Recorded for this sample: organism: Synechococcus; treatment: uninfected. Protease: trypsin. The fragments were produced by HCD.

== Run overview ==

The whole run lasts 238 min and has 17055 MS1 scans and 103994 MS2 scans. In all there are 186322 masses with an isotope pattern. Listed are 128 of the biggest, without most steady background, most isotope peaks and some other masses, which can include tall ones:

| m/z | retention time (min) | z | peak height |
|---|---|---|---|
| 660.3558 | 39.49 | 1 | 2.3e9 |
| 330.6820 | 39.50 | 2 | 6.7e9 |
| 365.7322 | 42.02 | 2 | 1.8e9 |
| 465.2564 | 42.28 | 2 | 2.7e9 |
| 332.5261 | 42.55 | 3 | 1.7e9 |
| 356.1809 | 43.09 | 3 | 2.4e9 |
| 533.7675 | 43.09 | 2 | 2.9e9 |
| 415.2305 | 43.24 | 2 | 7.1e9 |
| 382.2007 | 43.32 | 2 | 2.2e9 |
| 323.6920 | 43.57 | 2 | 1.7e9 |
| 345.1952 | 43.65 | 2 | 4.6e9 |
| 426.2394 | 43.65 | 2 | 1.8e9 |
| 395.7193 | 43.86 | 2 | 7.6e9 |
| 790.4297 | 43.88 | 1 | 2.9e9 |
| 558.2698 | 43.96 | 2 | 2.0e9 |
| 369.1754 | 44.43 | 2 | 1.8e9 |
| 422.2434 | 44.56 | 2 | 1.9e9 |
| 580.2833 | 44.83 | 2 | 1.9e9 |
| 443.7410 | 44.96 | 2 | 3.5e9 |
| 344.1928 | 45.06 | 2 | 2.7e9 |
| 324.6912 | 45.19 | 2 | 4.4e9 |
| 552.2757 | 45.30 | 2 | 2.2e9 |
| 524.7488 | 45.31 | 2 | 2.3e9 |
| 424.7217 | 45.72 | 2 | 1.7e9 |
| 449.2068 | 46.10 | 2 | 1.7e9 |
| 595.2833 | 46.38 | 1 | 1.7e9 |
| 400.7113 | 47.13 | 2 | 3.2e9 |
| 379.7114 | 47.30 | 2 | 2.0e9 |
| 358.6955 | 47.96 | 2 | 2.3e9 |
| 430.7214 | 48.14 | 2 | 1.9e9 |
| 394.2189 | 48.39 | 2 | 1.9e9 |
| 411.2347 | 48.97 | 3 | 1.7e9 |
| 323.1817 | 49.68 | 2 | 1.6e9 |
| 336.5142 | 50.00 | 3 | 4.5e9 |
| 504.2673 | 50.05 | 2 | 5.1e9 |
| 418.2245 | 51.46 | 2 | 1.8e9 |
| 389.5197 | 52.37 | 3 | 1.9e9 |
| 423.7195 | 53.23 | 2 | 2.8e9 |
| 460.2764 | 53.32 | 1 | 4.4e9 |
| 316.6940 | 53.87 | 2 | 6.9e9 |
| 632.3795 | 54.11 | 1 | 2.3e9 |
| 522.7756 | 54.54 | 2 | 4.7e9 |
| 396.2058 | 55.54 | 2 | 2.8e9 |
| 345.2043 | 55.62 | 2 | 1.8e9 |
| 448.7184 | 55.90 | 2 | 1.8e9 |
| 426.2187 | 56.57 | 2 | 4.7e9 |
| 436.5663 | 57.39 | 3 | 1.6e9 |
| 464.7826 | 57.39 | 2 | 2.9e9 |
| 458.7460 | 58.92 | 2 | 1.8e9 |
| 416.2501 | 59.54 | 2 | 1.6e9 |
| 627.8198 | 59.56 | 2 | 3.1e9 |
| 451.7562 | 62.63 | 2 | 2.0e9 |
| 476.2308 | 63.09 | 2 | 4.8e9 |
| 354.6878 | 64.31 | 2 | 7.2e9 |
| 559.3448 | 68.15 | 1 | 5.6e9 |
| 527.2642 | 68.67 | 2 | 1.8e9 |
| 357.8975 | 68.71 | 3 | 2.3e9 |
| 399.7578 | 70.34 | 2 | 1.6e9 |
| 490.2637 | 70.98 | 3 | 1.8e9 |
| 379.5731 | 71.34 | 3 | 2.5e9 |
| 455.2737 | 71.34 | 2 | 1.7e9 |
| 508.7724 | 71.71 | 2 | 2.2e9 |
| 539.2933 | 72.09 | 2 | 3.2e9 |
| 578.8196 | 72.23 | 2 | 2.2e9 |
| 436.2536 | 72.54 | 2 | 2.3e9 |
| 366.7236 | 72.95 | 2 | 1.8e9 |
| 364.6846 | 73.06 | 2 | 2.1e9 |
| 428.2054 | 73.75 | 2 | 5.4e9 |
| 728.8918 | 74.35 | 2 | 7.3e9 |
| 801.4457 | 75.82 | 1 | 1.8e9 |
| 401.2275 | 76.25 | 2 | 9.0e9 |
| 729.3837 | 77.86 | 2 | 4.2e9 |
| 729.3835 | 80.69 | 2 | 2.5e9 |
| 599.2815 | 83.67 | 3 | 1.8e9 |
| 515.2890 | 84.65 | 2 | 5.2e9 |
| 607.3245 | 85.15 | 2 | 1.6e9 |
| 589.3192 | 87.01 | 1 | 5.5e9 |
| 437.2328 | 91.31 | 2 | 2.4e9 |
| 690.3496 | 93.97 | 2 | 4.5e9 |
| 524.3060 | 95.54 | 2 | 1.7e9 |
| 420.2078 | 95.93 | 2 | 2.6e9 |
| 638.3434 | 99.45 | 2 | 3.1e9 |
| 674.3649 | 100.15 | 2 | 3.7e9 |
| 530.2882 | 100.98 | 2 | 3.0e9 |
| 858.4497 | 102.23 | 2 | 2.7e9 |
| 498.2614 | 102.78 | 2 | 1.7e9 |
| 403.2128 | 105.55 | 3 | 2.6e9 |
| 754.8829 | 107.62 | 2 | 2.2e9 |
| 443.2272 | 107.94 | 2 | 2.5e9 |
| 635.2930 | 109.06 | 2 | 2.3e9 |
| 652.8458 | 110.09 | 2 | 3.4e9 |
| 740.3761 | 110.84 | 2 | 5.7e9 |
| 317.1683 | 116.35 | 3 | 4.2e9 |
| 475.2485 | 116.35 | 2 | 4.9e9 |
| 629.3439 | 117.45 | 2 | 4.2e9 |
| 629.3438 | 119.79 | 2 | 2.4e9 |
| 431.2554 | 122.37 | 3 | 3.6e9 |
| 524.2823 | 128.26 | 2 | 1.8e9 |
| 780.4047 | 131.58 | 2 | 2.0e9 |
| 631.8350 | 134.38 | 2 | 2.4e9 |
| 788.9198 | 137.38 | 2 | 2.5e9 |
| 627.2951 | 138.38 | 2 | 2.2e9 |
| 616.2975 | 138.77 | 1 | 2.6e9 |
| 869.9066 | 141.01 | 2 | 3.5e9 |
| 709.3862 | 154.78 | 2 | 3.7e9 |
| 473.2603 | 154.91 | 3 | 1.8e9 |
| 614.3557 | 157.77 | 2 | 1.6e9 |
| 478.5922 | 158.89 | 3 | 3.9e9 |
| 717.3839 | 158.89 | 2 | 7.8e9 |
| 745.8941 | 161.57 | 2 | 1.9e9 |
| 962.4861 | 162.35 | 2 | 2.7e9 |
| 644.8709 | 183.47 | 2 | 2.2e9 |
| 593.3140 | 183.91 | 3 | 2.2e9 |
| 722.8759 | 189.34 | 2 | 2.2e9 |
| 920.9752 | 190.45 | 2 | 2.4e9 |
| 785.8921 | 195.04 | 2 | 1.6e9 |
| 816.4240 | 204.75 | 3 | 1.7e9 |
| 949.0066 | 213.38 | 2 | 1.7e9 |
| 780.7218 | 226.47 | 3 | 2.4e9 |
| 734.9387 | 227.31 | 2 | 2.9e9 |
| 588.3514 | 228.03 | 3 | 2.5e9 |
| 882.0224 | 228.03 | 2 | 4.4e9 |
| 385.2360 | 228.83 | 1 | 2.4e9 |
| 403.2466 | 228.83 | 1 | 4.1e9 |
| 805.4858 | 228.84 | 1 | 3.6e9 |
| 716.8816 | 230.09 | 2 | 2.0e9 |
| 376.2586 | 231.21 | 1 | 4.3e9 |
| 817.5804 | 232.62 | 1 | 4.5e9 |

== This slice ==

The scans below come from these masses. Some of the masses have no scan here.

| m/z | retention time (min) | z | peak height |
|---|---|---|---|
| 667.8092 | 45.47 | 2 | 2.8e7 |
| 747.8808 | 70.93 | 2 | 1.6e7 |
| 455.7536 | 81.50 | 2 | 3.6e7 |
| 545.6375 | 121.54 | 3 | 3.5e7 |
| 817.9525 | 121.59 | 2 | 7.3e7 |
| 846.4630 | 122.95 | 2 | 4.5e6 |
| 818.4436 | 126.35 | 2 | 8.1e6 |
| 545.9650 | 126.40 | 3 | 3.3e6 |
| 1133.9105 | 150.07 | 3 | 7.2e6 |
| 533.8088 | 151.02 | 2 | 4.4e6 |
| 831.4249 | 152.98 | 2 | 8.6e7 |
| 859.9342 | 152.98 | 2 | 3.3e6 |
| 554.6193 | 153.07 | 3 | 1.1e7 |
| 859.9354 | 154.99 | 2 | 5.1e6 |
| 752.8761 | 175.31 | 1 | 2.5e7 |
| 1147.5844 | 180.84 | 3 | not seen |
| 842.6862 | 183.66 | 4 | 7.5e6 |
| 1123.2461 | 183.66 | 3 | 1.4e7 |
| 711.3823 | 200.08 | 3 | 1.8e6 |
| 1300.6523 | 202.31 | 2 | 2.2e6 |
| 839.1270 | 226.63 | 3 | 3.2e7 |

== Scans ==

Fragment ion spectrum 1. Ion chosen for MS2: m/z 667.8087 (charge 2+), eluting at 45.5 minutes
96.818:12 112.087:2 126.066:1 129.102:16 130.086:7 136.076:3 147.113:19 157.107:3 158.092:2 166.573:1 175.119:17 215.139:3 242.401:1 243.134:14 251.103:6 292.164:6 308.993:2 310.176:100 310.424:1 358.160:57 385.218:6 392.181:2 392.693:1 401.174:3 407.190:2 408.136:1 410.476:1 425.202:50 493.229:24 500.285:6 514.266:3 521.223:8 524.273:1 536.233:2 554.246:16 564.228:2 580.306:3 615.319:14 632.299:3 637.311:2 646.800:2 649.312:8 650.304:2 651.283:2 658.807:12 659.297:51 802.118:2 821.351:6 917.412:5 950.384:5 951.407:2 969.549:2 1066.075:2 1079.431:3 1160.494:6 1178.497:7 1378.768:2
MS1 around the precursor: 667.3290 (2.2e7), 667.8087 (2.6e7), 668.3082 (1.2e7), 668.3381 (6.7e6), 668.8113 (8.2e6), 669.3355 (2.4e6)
Fragment annotation: none
Plausible peptides: no reliable match

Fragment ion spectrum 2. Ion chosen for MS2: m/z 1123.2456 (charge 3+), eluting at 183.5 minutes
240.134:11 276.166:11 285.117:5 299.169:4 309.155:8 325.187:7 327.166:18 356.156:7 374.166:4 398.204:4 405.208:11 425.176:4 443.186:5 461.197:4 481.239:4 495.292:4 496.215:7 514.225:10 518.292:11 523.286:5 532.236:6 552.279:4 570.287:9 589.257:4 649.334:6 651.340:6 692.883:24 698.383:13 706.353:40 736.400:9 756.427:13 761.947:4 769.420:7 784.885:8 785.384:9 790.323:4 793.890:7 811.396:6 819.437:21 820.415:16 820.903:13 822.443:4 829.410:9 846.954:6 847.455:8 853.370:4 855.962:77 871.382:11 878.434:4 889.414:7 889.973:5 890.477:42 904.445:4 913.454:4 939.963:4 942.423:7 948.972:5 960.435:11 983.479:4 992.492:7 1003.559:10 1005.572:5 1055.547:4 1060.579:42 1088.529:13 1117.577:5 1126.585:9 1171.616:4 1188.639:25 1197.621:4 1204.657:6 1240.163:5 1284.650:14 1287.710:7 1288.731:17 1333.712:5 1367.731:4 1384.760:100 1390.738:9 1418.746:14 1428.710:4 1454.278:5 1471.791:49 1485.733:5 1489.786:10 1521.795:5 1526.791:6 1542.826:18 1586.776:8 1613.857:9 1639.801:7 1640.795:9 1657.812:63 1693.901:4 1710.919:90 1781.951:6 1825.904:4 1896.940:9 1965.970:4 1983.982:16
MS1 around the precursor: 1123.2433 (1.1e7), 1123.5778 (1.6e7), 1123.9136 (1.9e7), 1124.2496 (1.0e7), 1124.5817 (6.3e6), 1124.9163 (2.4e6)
Fragment annotation:
276.166 → y2 +TR
405.208 → y3 +E
518.292 → y4 +I
649.334 → y5 +M
706.353 → y6 +G
819.437 → y7 +L
890.477 → y8 +A
1003.559 → y9 +I
1060.579 → y10 +G
1188.639 → y11 +Q
1287.710 → y12 +V
1384.760 → y13 +P
692.883 → y13^2
1471.791 → y14 +S
736.400 → y14^2
1542.826 → y15 +A
1613.857 → y16 +A
1710.919 → y17 +P
855.962 → y17^2
1781.951 → y18 +A
1204.657 → y24^2
1240.163 → y25^2 +A
1418.746 → y30^2
1454.278 → y31^2 +A
374.166 → b5
461.197 → b6 +S
532.236 → b7 +A
589.257 → b8 +G
960.435 → b13
1088.529 → b14 +K
1284.650 → b16 +PV
1485.733 → b18 +SN
1586.776 → b19 +T
793.890 → b19^2
1657.812 → b20 +A
829.410 → b20^2
1825.904 → b22 +PA
913.454 → b22^2
1896.940 → b23 +A
948.972 → b23^2
1983.982 → b24 +S
992.492 → b24^2
1171.616 → y11-NH3
1367.731 → y13-NH3
1693.901 → y17-NH3
846.954 → y17-H2O^2
847.455 → y17-NH3^2
356.156 → b5-H2O
443.186 → b6-H2O
514.225 → b7-H2O
871.382 → b12-H2O
942.423 → b13-H2O
784.885 → b19-H2O^2
785.384 → b19-NH3^2
1639.801 → b20-H2O
1640.795 → b20-NH3
820.903 → b20-NH3^2
904.445 → b22-H2O^2
939.963 → b23-H2O^2
1965.970 → b24-H2O
983.479 → b24-H2O^2
1117.577 → prec-NH3^3
240.134 → internal APA
299.169 → internal QGI
325.187 → internal PVQ
327.166 → internal PAAS
398.204 → internal PVSN
495.292 → internal PVQGI
523.286 → internal PAASPV
570.287 → internal PVSNTA
Plausible peptides:
#1 SAASGSAGGGSVAKPVSNTAPAASPVQGIALGMIETR [99%]

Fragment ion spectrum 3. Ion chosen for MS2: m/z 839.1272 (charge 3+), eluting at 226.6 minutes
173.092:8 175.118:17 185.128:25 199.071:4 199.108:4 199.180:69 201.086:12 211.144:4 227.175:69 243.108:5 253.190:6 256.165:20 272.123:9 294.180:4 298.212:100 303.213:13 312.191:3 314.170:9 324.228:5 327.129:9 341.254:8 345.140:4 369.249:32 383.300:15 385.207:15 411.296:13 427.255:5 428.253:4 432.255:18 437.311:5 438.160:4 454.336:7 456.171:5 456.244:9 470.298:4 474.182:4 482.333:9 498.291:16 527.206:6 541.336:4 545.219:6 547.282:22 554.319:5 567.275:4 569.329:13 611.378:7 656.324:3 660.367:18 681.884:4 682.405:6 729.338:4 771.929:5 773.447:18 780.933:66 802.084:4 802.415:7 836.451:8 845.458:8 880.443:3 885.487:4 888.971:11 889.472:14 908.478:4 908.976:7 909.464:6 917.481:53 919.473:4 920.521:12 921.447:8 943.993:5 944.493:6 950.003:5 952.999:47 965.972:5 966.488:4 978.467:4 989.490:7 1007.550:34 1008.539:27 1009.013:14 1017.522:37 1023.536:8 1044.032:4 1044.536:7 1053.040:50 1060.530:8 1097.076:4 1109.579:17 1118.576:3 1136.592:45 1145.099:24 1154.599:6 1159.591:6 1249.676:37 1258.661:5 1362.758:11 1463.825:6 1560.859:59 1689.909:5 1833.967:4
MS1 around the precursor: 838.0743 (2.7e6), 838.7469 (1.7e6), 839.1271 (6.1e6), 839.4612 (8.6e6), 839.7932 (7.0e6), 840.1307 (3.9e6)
Fragment annotation:
175.118 → y1 +R
303.213 → y2 +K
432.255 → y3 +E
547.282 → y4 +D
660.367 → y5 +I
773.447 → y6 +L
920.521 → y7 +F
1007.550 → y8 +S
1136.592 → y9 +E
1249.676 → y10 +L
1362.758 → y11 +L
681.884 → y11^2
1560.859 → y13 +PT
780.933 → y13^2
1689.909 → y14 +E
845.458 → y14^2
888.971 → y15^2 +S
1833.967 → y16 +G
917.481 → y16^2
952.999 → y17^2 +A
1017.522 → y18^2 +E
1053.040 → y19^2 +A
1109.579 → y20^2 +L
1145.099 → y21^2 +A
227.175 → b2 +LI
298.212 → b3 +A
411.296 → b4 +L
482.333 → b5 +A
611.378 → b6 +E
682.405 → b7 +A
1118.576 → y9-H2O
771.929 → y13-H2O^2
836.451 → y14-H2O^2
908.478 → y16-H2O^2
908.976 → y16-NH3^2
943.993 → y17-H2O^2
944.493 → y17-NH3^2
1009.013 → y18-NH3^2
1044.032 → y19-H2O^2
1044.536 → y19-NH3^2
199.180 → a2
383.300 → a4
454.336 → a5
185.128 → internal IA
199.108 → internal PT
201.086 → internal AE
256.165 → internal ALA
272.123 → internal AEA
294.180 → internal PTL-H2O
312.191 → internal PTL
314.170 → internal LAE
345.140 → internal EAGS
369.249 → internal IALA
385.207 → internal ALAE
554.319 → internal PTLLE
889.472 → y15^2 isotope
Plausible peptides:
#1 LIALAEAGSEPTLLESFLIDEKR [99%]
Another precursor seems to contribute: ATLLDQLSAM[Oxidation]TVVVADTGDLEAIR [z=3] - b2 173.092, y9 989.490, b10 1060.530, y11 1159.591, y12 1258.661

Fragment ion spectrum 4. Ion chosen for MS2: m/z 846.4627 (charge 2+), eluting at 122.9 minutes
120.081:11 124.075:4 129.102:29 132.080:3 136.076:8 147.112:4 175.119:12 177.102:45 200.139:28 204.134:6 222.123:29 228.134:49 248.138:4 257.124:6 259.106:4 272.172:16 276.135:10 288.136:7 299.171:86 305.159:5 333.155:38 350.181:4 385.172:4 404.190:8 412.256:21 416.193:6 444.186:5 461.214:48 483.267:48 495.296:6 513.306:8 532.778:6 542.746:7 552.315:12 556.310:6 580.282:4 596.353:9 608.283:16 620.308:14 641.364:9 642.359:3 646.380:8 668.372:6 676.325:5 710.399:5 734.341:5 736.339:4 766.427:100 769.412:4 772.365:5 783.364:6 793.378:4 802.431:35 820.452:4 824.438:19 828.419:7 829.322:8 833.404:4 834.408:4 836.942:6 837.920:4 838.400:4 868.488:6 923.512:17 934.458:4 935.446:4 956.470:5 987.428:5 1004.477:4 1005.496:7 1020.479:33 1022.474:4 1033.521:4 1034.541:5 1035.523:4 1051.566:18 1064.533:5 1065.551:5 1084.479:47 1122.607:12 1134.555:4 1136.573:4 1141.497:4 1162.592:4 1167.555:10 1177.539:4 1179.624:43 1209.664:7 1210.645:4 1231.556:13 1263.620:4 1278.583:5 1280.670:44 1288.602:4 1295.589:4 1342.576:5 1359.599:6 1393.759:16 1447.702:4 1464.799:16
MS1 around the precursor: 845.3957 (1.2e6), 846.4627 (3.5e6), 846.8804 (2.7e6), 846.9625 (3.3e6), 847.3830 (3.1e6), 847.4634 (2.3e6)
Fragment annotation:
175.119 → y1 +R
272.172 → y2 +P
483.267 → y4 +PN
596.353 → y5 +L
710.399 → y6 +N
824.438 → y7 +N
923.512 → y8 +V
1051.566 → y9 +Q
1122.607 → y10 +A
1179.624 → y11 +G
1280.670 → y12 +T
1393.759 → y13 +L
1464.799 → y14 +A
228.134 → b2 +[Carbamidomethyl]-VA
299.171 → b3 +A
412.256 → b4 +L
513.306 → b5 +T
641.364 → b7 +GA
769.412 → b8 +Q
868.488 → b9 +V
1209.664 → b12 +NNL
1034.541 → y9-NH3
1162.592 → y11-NH3
495.296 → b5-H2O
552.315 → b6-H2O
129.102 → a1
200.139 → a2
257.124 → internal GAQ
Plausible peptides:
#1 [Carbamidomethyl]-VAALTGAQVNNLPNPR [65%]
#2 another sequence or form [35%]

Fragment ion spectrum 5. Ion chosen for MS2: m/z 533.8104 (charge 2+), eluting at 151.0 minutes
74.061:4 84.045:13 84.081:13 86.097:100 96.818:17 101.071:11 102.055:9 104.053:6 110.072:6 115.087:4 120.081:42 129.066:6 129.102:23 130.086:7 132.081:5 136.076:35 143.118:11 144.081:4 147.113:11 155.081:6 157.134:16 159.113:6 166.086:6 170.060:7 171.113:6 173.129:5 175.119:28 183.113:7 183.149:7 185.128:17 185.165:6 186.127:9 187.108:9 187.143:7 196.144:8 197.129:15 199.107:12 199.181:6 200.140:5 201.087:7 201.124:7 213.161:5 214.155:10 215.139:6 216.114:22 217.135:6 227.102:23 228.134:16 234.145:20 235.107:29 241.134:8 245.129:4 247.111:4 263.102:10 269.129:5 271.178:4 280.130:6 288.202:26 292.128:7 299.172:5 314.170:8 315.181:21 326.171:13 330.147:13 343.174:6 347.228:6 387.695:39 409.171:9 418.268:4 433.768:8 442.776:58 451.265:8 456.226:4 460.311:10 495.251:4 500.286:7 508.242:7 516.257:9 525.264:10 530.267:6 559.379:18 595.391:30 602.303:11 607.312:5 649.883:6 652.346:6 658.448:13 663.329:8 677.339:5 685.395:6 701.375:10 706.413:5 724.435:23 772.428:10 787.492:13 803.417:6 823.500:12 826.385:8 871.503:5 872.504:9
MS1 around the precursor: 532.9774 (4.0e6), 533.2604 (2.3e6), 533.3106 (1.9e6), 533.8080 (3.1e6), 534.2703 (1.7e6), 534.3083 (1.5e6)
Fragment annotation:
147.113 → y1 +K
234.145 → y2 +S
347.228 → y3 +I
460.311 → y4 +L
559.379 → y5 +V
658.448 → y6 +V
787.492 → y7 +E
442.776 → y8^2 +P
280.130 → b3 +[Gln->pyro-Glu]-QAP
409.171 → b4 +E
508.242 → b5 +V
607.312 → b6 +V
129.102 → y1-H2O
130.086 → y1-NH3
433.768 → y8-H2O^2
263.102 → b3-NH3
84.045 → a1
155.081 → a2
326.171 → internal PEV
84.081 → immonium K-NH3
86.097 → immonium L/I
101.071 → immonium Q
102.055 → immonium E
Plausible peptides:
#1 [Gln->pyro-Glu]-QAPEVVLISK [99%]

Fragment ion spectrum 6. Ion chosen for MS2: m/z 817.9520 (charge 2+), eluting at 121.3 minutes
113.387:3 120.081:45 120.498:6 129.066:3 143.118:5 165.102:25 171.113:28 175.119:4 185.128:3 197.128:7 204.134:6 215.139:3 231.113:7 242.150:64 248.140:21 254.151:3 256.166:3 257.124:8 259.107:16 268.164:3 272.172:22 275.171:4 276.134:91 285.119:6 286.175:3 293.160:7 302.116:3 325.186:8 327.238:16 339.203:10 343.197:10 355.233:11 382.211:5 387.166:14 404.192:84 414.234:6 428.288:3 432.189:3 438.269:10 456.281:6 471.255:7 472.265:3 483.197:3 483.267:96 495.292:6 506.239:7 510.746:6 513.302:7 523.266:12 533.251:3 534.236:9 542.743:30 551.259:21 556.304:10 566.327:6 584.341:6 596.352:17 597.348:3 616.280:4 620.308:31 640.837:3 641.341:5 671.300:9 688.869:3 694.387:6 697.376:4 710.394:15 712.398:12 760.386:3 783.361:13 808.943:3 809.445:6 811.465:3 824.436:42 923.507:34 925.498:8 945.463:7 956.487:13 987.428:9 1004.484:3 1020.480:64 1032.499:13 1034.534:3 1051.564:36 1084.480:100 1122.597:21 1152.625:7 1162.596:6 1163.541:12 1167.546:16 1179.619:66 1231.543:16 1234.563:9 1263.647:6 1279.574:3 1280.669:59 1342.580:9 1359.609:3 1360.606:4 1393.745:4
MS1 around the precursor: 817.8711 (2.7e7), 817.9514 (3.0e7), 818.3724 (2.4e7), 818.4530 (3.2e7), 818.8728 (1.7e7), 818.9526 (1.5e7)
Fragment annotation:
175.119 → y1 +R
272.172 → y2 +P
483.267 → y4 +PN
596.352 → y5 +L
710.394 → y6 +N
824.436 → y7 +N
923.507 → y8 +V
1051.564 → y9 +Q
1122.597 → y10 +A
1179.619 → y11 +G
1280.669 → y12 +T
640.837 → y12^2
1393.745 → y13 +L
697.376 → y13^2
171.113 → b2 +VA
242.150 → b3 +A
355.233 → b4 +L
456.281 → b5 +T
513.302 → b6 +G
584.341 → b7 +A
712.398 → b8 +Q
811.465 → b9 +V
1152.625 → b12 +NNL
1034.534 → y9-NH3
1162.596 → y11-NH3
1263.647 → y12-NH3
688.869 → y13-NH3^2
438.269 → b5-H2O
495.292 → b6-H2O
566.327 → b7-H2O
694.387 → b8-H2O
143.118 → a2
327.238 → a4
428.288 → a5
808.943 → prec-H2O^2
809.445 → prec-NH3^2
129.066 → internal GA
185.128 → internal AL
197.128 → internal LT-H2O
215.139 → internal LT
256.166 → internal AAL
257.124 → internal GAQ
268.164 → internal ALT-H2O
286.175 → internal ALT
325.186 → internal NLP
343.197 → internal ALTG
Plausible peptides:
#1 VAALTGAQVNNLPNPR [99%]
Another precursor seems to contribute: FQQFPGM[Oxidation]YPTM[Oxidation]AGK [z=2] - y2 204.134, y3 275.171, b2 276.134, b3 404.192, b4 551.259, y6 620.308, y9 987.428, y10 1084.480, y11 1231.543, y12 1359.609

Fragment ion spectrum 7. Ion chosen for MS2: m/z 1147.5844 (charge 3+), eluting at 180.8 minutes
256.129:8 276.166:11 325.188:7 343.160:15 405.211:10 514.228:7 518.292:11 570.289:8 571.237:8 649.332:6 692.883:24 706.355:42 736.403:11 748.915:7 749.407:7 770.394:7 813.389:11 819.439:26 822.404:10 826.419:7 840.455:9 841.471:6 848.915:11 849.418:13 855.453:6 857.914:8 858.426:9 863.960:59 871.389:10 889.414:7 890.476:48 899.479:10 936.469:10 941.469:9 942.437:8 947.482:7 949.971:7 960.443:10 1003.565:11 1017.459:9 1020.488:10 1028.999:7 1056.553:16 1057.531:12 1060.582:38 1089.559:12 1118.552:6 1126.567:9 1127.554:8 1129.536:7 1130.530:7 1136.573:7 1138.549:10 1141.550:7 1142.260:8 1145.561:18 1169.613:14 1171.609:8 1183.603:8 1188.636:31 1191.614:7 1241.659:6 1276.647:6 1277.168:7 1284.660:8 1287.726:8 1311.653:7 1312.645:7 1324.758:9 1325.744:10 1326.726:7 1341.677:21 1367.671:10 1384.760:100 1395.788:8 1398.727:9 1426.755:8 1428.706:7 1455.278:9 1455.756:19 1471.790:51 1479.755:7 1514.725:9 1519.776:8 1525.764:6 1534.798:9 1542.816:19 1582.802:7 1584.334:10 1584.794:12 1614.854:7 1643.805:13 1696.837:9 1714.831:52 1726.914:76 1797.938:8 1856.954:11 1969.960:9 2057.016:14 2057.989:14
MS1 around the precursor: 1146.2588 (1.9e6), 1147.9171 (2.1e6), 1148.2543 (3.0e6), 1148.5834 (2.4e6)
Fragment annotation:
276.166 → y2 +TR
405.211 → y3 +E
518.292 → y4 +I
649.332 → y5 +M
706.355 → y6 +G
819.439 → y7 +L
890.476 → y8 +A
1003.565 → y9 +I
1060.582 → y10 +G
1188.636 → y11 +Q
1287.726 → y12 +V
1384.760 → y13 +P
692.883 → y13^2
1471.790 → y14 +S
736.403 → y14^2
1542.816 → y15 +A
1726.914 → y17 +P[Oxidation]A
863.960 → y17^2
1797.938 → y18 +A
899.479 → y18^2
1426.755 → y29^2
1455.278 → y30^2 +G
889.414 → b12
960.443 → b13 +A
1145.561 → b14 +K[Carbamidomethyl]
1341.677 → b16 +PV
1428.706 → b17 +S
1643.805 → b19 +NT
822.404 → b19^2
1714.831 → b20 +A
857.914 → b20^2
949.971 → b22^2 +P[Oxidation]A
1969.960 → b23 +A
2057.016 → b24 +S
1028.999 → b24^2
1311.653 → b30^2
1171.609 → y11-NH3
855.453 → y17-NH3^2
1525.764 → y32-NH3^2
514.228 → b7-H2O
571.237 → b8-H2O
871.389 → b12-H2O
942.437 → b13-H2O
1127.554 → b14-H2O
813.389 → b19-H2O^2
1696.837 → b20-H2O
848.915 → b20-H2O^2
849.418 → b20-NH3^2
1020.488 → b24-NH3^2
1118.552 → b26-NH3^2
256.129 → internal AP[Oxidation]A
325.188 → internal PVQ
343.160 → internal P[Oxidation]AAS
570.289 → internal PVSNTA
Plausible peptides:
#1 SAASGSAGGGSVAK[Carbamidomethyl]PVSNTAP[Oxidation]AASPVQGIALGMIETR [40%]
#2 another sequence or form [60%]

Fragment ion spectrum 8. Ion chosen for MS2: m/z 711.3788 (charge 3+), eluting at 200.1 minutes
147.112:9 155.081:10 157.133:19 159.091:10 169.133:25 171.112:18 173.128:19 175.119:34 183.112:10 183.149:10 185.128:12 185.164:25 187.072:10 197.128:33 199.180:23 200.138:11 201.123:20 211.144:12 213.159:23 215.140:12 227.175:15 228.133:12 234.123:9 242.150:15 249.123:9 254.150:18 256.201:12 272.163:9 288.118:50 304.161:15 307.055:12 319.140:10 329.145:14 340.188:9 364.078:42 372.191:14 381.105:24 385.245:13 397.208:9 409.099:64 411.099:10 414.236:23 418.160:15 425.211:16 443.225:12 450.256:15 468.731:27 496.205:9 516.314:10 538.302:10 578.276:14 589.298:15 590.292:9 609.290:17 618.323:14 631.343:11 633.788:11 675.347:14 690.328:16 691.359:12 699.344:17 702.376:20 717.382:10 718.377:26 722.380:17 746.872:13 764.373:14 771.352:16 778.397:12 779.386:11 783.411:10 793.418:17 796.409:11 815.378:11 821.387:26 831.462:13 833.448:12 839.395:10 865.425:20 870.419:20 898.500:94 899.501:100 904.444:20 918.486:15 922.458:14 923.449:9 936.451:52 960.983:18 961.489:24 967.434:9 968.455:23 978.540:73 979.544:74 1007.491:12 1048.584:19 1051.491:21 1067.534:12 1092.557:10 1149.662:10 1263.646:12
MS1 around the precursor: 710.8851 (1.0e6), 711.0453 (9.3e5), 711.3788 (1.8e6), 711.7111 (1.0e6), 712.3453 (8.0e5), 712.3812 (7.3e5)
Fragment annotation:
175.119 → y1 +R
304.161 → y2 +E
631.343 → y5 +VLD
718.377 → y6 +S
831.462 → y7 +I
918.486 → y8 +S
171.112 → b2 +AV
414.236 → b5 +VGS
922.458 → y18-H2O^2
159.091 → immonium W
Plausible peptides:
#1 AVVGSLGSSTAPWSISVLDER via the M+1 peak [85%]
#2 another sequence or form [15%]

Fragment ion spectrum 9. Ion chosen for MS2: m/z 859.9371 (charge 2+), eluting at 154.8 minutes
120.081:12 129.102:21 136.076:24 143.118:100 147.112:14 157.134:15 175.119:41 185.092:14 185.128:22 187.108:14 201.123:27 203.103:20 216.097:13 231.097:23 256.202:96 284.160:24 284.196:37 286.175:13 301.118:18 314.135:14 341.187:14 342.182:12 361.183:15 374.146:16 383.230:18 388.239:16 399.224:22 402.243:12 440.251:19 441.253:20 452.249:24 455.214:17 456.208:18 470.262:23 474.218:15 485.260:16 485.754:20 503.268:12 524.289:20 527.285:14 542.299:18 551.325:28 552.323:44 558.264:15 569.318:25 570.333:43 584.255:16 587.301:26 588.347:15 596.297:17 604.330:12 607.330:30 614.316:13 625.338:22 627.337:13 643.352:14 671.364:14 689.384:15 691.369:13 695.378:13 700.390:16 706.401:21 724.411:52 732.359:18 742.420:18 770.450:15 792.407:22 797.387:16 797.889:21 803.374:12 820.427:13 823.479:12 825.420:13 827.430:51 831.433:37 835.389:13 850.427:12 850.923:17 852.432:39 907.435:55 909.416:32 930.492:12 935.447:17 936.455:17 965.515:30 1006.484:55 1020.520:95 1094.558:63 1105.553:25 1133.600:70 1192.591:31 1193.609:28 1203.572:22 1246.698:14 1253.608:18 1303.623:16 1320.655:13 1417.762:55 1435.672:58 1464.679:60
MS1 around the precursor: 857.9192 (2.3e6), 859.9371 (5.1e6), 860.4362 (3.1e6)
Fragment annotation:
147.112 → y1 +K
689.384 → y6
820.427 → y7 +M
935.447 → y8 +D
1006.484 → y9 +A
1105.553 → y10 +V
1192.591 → y11 +S
1320.655 → y12 +Q
1435.672 → y13 +D
284.196 → b2 +[Carbamidomethyl]-IL
399.224 → b3 +D
527.285 → b4 +Q
614.316 → b5 +S
129.102 → y1-H2O
671.364 → y6-H2O
1303.623 → y12-NH3
596.297 → b5-H2O
695.378 → b6-H2O
143.118 → a1
256.202 → a2
850.923 → prec-H2O^2
936.455 → y8 isotope
Plausible peptides:
#1 [Carbamidomethyl]-ILDQSVADMQSDLVK [60%]
#2 another sequence or form [40%]

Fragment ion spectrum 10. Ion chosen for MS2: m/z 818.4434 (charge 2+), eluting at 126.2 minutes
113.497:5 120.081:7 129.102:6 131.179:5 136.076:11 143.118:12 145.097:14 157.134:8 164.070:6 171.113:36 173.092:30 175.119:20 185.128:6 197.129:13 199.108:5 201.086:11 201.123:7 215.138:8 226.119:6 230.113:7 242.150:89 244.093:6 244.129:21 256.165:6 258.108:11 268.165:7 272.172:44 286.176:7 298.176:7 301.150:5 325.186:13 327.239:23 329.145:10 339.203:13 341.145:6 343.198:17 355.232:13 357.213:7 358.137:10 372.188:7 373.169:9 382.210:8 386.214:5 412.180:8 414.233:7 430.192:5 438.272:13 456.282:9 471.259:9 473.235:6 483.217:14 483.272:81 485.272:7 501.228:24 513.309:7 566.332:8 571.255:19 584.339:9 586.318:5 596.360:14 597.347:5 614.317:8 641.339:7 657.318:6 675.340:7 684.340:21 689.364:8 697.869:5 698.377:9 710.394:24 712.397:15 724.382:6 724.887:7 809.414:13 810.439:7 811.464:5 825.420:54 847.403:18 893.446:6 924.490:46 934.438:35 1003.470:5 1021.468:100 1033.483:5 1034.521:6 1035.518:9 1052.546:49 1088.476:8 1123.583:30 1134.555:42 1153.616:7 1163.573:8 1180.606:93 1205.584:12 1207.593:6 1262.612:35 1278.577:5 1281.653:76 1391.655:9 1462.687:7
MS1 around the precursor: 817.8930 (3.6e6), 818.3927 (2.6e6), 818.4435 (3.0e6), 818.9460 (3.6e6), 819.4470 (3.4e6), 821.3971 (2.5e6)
Relative to scan 6, this peptide measures about 0.98 Da heavier. Shared peaks include scan 6's b5, b7, b8, b9, y1, y2, y4 and y6. Shifted by that mass: that scan's b12 to 1153.616, y7 to 825.420, y8 to 924.490, y9 to 1052.546, y10 to 1123.583.
Fragment annotation:
175.119 → y1 +R
272.172 → y2 +P
386.214 → y3 +N
483.272 → y4 +P
710.394 → y6 +NL
825.420 → y7 +N[Deamidated]
924.490 → y8 +V
1052.546 → y9 +Q
1123.583 → y10 +A
1180.606 → y11 +G
1281.653 → y12 +T
697.869 → y13^2 +L
171.113 → b2 +VA
242.150 → b3 +A
355.232 → b4 +L
456.282 → b5 +T
584.339 → b7 +GA
712.397 → b8 +Q
811.464 → b9 +V
1153.616 → b12 +N[Deamidated]NL
1035.518 → y9-NH3
1163.573 → y11-NH3
689.364 → y13-NH3^2
724.382 → y14-H2O^2
438.272 → b5-H2O
566.332 → b7-H2O
143.118 → a2
327.239 → a4
157.134 → internal AL-CO
185.128 → internal AL
197.129 → internal LT-H2O
215.138 → internal LT
230.113 → internal TGA
256.165 → internal AAL
268.165 → internal ALT-H2O
286.176 → internal ALT
325.186 → internal NLP
329.145 → internal VN[Deamidated]N
343.198 → internal ALTG
357.213 → internal AALT
698.377 → y13^2 isotope
724.887 → y14-H2O^2 isotope
Plausible peptides:
#1 VAALTGAQVN[Deamidated]NLPNPR [95%]

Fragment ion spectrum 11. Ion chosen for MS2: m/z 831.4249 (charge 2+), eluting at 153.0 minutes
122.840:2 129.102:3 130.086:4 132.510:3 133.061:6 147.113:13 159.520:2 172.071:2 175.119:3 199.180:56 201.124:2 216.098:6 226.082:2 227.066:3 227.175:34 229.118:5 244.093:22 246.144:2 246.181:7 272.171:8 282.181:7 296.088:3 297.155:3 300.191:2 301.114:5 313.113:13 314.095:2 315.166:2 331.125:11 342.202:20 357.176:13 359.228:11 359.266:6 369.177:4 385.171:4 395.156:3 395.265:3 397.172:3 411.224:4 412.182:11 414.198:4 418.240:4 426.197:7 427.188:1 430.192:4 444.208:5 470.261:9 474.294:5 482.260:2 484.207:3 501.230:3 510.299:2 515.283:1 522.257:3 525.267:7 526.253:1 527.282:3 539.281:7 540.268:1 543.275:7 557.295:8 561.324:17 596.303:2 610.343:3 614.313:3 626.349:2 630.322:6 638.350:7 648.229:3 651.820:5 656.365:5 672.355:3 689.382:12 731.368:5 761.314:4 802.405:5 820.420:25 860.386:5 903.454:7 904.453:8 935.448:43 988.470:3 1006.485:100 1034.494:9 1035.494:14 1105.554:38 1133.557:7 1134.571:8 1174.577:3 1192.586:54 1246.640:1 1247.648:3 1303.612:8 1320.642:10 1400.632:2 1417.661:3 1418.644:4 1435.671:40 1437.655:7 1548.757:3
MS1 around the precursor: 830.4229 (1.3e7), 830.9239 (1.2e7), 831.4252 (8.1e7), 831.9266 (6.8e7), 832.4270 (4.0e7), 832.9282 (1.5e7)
Fragment annotation:
147.113 → y1 +K
246.181 → y2 +V
359.266 → y3 +L
474.294 → y4 +D
561.324 → y5 +S
689.382 → y6 +Q
820.420 → y7 +M
935.448 → y8 +D
1006.485 → y9 +A
1105.554 → y10 +V
1192.586 → y11 +S
1320.642 → y12 +Q
1435.671 → y13 +D
1548.757 → y14 +L
227.175 → b2 +IL
342.202 → b3 +D
470.261 → b4 +Q
557.295 → b5 +S
656.365 → b6 +V
129.102 → y1-H2O
130.086 → y1-NH3
672.355 → y6-NH3
802.405 → y7-H2O
988.470 → y9-H2O
1174.577 → y11-H2O
1303.612 → y12-NH3
651.820 → y12-H2O^2
1417.661 → y13-H2O
1418.644 → y13-NH3
539.281 → b5-H2O
540.268 → b5-NH3
638.350 → b6-H2O
199.180 → a2
201.124 → internal LD-CO
216.098 → internal QS
229.118 → internal LD
244.093 → internal DQ
297.155 → internal QSV-H2O
313.113 → internal DQS-H2O
315.166 → internal QSV
331.125 → internal DQS
357.176 → internal LDQ
430.192 → internal DQSV
444.208 → internal LDQS
Plausible peptides:
#1 ILDQSVADMQSDLVK [99%]
Another precursor seems to contribute: GNELLVMTATPDVGSR [z=2] - b2 172.071, y1 175.119, b3 301.114, b4 414.198, y4 418.240, b5 527.282, b6 626.349, y6 630.322, y7 731.368, y9 903.454, y10 1034.494, y11 1133.557, y12 1246.640

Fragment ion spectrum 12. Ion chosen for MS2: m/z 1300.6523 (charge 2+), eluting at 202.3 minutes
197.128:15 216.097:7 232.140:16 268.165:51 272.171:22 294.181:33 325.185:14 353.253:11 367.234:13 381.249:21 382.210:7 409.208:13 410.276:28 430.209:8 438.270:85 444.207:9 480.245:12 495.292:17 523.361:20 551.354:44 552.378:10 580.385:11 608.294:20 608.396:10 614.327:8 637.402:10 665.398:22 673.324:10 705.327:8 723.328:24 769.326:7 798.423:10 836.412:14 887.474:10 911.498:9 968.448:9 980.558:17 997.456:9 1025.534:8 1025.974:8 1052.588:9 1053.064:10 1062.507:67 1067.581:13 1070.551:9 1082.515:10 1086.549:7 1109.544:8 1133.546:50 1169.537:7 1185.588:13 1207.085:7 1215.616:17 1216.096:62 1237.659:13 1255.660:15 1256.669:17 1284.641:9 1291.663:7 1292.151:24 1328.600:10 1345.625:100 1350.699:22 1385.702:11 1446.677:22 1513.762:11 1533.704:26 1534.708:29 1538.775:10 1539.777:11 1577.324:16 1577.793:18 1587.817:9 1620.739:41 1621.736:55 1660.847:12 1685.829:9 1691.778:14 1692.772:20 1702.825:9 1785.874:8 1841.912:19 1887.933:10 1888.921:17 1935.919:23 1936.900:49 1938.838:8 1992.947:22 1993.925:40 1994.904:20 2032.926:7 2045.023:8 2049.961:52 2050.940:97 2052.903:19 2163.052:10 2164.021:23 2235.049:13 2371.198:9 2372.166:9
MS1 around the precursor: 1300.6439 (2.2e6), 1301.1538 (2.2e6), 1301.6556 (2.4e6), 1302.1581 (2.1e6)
Fragment annotation:
294.181 → y2 +FK
409.208 → y3 +D
480.245 → y4 +A
608.294 → y5 +Q
723.328 → y6 +D
836.412 → y7 +L
1062.507 → y9 +PE
1133.546 → y10 +A
1345.625 → y12 +PD
1446.677 → y13 +T
1533.704 → y14 +S
1620.739 → y15 +S
1691.778 → y16 +A
1935.919 → y18 +PF
968.448 → y18^2
2049.961 → y20 +GG
268.165 → b3 +GLP
367.234 → b4 +V
438.270 → b5 +A
551.354 → b6 +I
665.398 → b8 +GG
980.558 → b11 +PFA
1067.581 → b12 +S
1255.660 → b14 +ST
1538.775 → b17 +PDA
705.327 → y6-H2O
1328.600 → y12-NH3
2032.926 → y20-NH3
1207.085 → y24-NH3^2
1237.659 → b14-H2O
410.276 → a5
523.361 → a6
637.402 → a8
197.128 → internal PV
325.185 → internal IGGP
381.249 → internal LPVA
495.292 → internal PVAIGG
1256.669 → b14 isotope
1534.708 → y14 isotope
1539.777 → b17 isotope
1621.736 → y15 isotope
1692.772 → y16 isotope
Plausible peptides:
#1 GLPVAIGGPFASSTPDAPELDQADFK [99%]

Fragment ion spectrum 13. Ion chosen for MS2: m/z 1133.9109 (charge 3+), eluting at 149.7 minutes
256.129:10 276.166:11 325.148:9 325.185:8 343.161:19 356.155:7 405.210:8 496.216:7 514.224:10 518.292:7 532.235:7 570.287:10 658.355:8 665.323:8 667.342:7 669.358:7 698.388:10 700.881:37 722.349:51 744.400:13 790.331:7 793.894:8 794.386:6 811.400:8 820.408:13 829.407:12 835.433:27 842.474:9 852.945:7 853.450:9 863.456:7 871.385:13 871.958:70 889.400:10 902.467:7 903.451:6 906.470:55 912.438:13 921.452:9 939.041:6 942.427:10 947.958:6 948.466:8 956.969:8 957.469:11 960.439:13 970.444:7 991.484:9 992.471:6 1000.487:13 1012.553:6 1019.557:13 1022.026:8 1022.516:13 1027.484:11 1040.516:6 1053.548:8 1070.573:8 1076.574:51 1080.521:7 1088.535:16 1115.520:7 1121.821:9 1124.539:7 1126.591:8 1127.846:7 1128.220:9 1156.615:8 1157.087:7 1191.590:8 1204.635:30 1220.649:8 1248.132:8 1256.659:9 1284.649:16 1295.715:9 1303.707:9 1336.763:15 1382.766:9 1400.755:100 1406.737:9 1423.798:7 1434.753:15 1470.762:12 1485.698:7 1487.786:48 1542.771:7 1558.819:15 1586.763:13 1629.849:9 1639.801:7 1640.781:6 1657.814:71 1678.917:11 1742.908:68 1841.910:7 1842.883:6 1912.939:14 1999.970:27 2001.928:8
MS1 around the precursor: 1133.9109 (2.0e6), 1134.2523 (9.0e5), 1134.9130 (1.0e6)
Relative to scan 2, this peptide measures about 32.00 Da heavier. Recurring here: scan 2's b16, b19, b19^2, b20, b20^2, y2, y3 and y4. Moved by the same mass, divided by the ion's charge: scan 2's y17 to 1742.908, y17^2 to 871.958, y24^2 to 1220.649, y30^2 to 1434.753.
Fragment annotation:
276.166 → y2 +TR
405.210 → y3 +E
518.292 → y4 +I
665.323 → y5 +M[Oxidation]
722.349 → y6 +G
835.433 → y7 +L
906.470 → y8 +A
1019.557 → y9 +I
1076.574 → y10 +G
1204.635 → y11 +Q
1303.707 → y12 +V
1400.755 → y13 +P
700.881 → y13^2
1487.786 → y14 +S
744.400 → y14^2
1558.819 → y15 +A
1629.849 → y16 +A
1742.908 → y17 +P[Oxidation]
871.958 → y17^2
1220.649 → y24^2
1434.753 → y30^2
532.235 → b7
790.331 → b11
889.400 → b12 +V
960.439 → b13 +A
1088.535 → b14 +K
1284.649 → b16 +PV
1586.763 → b19 +SNT
793.894 → b19^2
1657.814 → b20 +A
829.407 → b20^2
1841.910 → b22 +P[Oxidation]A
921.452 → b22^2
1912.939 → b23 +A
956.969 → b23^2
1999.970 → b24 +S
1000.487 → b24^2
658.355 → y6-CH4SO
842.474 → y8-CH4SO
1336.763 → y13-CH4SO
1423.798 → y14-CH4SO
1470.762 → y14-NH3
1678.917 → y17-CH4SO
863.456 → y17-NH3^2
356.155 → b5-H2O
514.224 → b7-H2O
871.385 → b12-H2O
942.427 → b13-H2O
1639.801 → b20-H2O
1640.781 → b20-NH3
820.408 → b20-H2O^2
912.438 → b22-H2O^2
947.958 → b23-H2O^2
948.466 → b23-NH3^2
991.484 → b24-H2O^2
1256.659 → a16
1128.220 → prec-NH3^3
256.129 → internal AP[Oxidation]A
325.185 → internal PVQ
343.161 → internal P[Oxidation]AAS
570.287 → internal PVSNTA
957.469 → b23^2 isotope
Plausible peptides:
#1 SAASGSAGGGSVAKPVSNTAP[Oxidation]AASPVQGIALGM[Oxidation]IETR [90%]

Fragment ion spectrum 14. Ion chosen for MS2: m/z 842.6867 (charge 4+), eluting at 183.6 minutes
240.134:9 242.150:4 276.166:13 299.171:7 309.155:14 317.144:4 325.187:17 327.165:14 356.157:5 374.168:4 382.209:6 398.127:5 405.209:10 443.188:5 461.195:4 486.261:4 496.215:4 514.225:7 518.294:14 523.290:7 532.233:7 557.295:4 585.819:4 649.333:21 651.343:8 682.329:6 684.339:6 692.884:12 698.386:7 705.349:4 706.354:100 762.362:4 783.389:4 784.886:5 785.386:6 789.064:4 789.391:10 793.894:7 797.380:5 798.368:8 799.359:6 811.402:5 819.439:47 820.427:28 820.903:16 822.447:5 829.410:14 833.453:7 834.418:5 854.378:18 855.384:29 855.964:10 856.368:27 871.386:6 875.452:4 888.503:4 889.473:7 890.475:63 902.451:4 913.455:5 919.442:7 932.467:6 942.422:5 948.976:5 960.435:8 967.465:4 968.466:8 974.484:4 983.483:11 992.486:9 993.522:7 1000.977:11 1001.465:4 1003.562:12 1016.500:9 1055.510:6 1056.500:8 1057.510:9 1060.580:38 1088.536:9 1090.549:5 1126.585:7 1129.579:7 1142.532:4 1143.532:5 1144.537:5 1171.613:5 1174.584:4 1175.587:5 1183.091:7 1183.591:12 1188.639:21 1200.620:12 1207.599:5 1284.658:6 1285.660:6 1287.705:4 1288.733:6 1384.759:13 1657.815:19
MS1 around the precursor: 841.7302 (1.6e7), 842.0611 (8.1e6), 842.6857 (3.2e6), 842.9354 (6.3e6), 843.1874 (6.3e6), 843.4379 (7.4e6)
The same neutral mass as scan 2, at another charge and at about the same time. Shared peaks include scan 2's y8, y9, y10, y11, y12, y13, y13^2 and y17^2.
Fragment annotation:
276.166 → y2 +TR
405.209 → y3 +E
518.294 → y4 +I
649.333 → y5 +M
706.354 → y6 +G
819.439 → y7 +L
890.475 → y8 +A
1003.562 → y9 +I
1060.580 → y10 +G
1188.639 → y11 +Q
1287.705 → y12 +V
1384.759 → y13 +P
692.884 → y13^2
855.964 → y17^2
317.144 → b4
374.168 → b5 +G
461.195 → b6 +S
532.233 → b7 +A
960.435 → b13
1088.536 → b14 +K
1284.658 → b16 +PV
793.894 → b19^2 +SNT
1657.815 → b20 +A
829.410 → b20^2
913.455 → b22^2 +PA
948.976 → b23^2 +A
992.486 → b24^2 +S
1090.549 → b26^2 +PV
1183.091 → b28^2 +QG
1171.613 → y11-NH3
585.819 → y11-H2O^2
356.157 → b5-H2O
443.188 → b6-H2O
514.225 → b7-H2O
871.386 → b12-H2O
942.422 → b13-H2O
784.886 → b19-H2O^2
820.903 → b20-NH3^2
983.483 → b24-H2O^2
1174.584 → b28-NH3^2
240.134 → internal APA
242.150 → internal GIA
299.171 → internal QGI
325.187 → internal PVQ
327.165 → internal PAAS
382.209 → internal PVQG
523.290 → internal PAASPV
785.386 → b19-H2O^2 isotope
1183.591 → b28^2 isotope
1285.660 → b16 isotope
Plausible peptides:
#1 SAASGSAGGGSVAKPVSNTAPAASPVQGIALGMIETR [99%]

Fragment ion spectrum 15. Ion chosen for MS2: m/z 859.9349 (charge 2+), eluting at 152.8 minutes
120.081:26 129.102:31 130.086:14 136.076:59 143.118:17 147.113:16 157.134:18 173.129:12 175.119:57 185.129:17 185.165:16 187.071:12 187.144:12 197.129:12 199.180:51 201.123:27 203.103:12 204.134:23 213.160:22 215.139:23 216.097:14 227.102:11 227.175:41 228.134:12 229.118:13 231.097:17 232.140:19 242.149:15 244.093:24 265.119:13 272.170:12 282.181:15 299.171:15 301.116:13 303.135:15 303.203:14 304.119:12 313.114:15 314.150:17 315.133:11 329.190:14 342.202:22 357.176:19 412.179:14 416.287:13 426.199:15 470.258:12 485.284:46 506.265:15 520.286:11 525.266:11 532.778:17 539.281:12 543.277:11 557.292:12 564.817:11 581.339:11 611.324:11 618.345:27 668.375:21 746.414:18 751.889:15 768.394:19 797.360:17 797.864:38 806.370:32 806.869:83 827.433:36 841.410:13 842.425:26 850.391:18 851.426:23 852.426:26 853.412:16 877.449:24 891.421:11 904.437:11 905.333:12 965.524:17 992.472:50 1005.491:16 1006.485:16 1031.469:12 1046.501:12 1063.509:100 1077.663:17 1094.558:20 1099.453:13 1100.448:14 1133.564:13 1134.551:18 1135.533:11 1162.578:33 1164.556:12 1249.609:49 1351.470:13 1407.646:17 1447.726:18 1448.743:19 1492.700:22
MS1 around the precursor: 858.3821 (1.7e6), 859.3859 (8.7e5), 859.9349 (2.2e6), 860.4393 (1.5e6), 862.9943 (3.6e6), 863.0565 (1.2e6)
Fragment annotation: none
Plausible peptides: no confident match

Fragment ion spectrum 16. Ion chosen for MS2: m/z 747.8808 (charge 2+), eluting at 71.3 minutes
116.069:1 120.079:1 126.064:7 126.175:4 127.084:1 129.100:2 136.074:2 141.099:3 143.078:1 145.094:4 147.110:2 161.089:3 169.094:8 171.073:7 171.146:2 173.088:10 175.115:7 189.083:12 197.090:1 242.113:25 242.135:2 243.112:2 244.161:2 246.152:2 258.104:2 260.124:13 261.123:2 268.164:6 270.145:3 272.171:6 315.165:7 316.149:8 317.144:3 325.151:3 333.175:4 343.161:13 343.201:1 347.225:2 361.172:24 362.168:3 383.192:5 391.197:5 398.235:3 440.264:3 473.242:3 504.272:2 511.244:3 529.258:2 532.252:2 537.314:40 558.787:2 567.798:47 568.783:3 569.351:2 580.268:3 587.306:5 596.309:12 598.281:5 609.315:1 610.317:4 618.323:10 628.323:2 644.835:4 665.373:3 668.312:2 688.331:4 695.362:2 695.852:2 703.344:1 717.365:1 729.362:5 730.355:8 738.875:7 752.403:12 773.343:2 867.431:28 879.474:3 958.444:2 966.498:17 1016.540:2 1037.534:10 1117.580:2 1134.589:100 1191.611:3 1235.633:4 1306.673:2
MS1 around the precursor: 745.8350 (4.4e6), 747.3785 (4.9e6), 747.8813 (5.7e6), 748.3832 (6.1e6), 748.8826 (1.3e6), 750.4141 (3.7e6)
Fragment annotation:
272.171 → y2 +PR
440.264 → y4 +PA
537.314 → y5 +P
665.373 → y6 +Q
752.403 → y7 +S
867.431 → y8 +D
966.498 → y9 +V
1037.534 → y10 +A
1134.589 → y11 +P
567.798 → y11^2
1235.633 → y12 +T
618.323 → y12^2
1306.673 → y13 +A
260.124 → b3 +STA
361.172 → b4 +T
529.258 → b6 +PA
628.323 → b7 +V
958.444 → b10 +DSQ
558.787 → y11-H2O^2
609.315 → y12-H2O^2
644.835 → y13-H2O^2
695.362 → y14-H2O^2
695.852 → y14-NH3^2
242.113 → b3-H2O
343.161 → b4-H2O
610.317 → b7-H2O
333.175 → a4
738.875 → prec-H2O^2
268.164 → internal PAV
270.145 → internal ATP
383.192 → internal PAVD
598.281 → internal PAVDSQ
Plausible peptides:
#1 STATPAVDSQPPAPR [99%]

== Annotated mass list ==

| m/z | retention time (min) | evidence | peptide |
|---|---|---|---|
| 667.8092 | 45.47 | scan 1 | unassigned |
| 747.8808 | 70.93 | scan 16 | STATPAVDSQPPAPR |
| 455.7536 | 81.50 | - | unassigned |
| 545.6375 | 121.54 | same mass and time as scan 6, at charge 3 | VAALTGAQVNNLPNPR |
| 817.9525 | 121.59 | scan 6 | VAALTGAQVNNLPNPR |
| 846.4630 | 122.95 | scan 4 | [Carbamidomethyl]-VAALTGAQVNNLPNPR (uncertain) |
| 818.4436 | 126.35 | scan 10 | VAALTGAQVN[Deamidated]NLPNPR |
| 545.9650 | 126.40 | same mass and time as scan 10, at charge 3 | VAALTGAQVN[Deamidated]NLPNPR |
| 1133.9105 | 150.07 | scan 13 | SAASGSAGGGSVAKPVSNTAP[Oxidation]AASPVQGIALGM[Oxidation]IETR |
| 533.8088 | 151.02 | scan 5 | [Gln->pyro-Glu]-QAPEVVLISK |
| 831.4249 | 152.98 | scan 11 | ILDQSVADMQSDLVK |
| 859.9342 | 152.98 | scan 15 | unassigned |
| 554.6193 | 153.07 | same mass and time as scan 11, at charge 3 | ILDQSVADMQSDLVK |
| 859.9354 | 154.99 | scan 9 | [Carbamidomethyl]-ILDQSVADMQSDLVK (uncertain) |
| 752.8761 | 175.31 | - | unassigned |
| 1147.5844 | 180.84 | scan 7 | SAASGSAGGGSVAK[Carbamidomethyl]PVSNTAP[Oxidation]AASPVQGIALGMIETR (only a guess) |
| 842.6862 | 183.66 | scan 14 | SAASGSAGGGSVAKPVSNTAPAASPVQGIALGMIETR |
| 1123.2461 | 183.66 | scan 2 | SAASGSAGGGSVAKPVSNTAPAASPVQGIALGMIETR |
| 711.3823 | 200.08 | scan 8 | AVVGSLGSSTAPWSISVLDER via the M+1 peak |
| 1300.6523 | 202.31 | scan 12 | GLPVAIGGPFASSTPDAPELDQADFK |
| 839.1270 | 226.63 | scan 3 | LIALAEAGSEPTLLESFLIDEKR |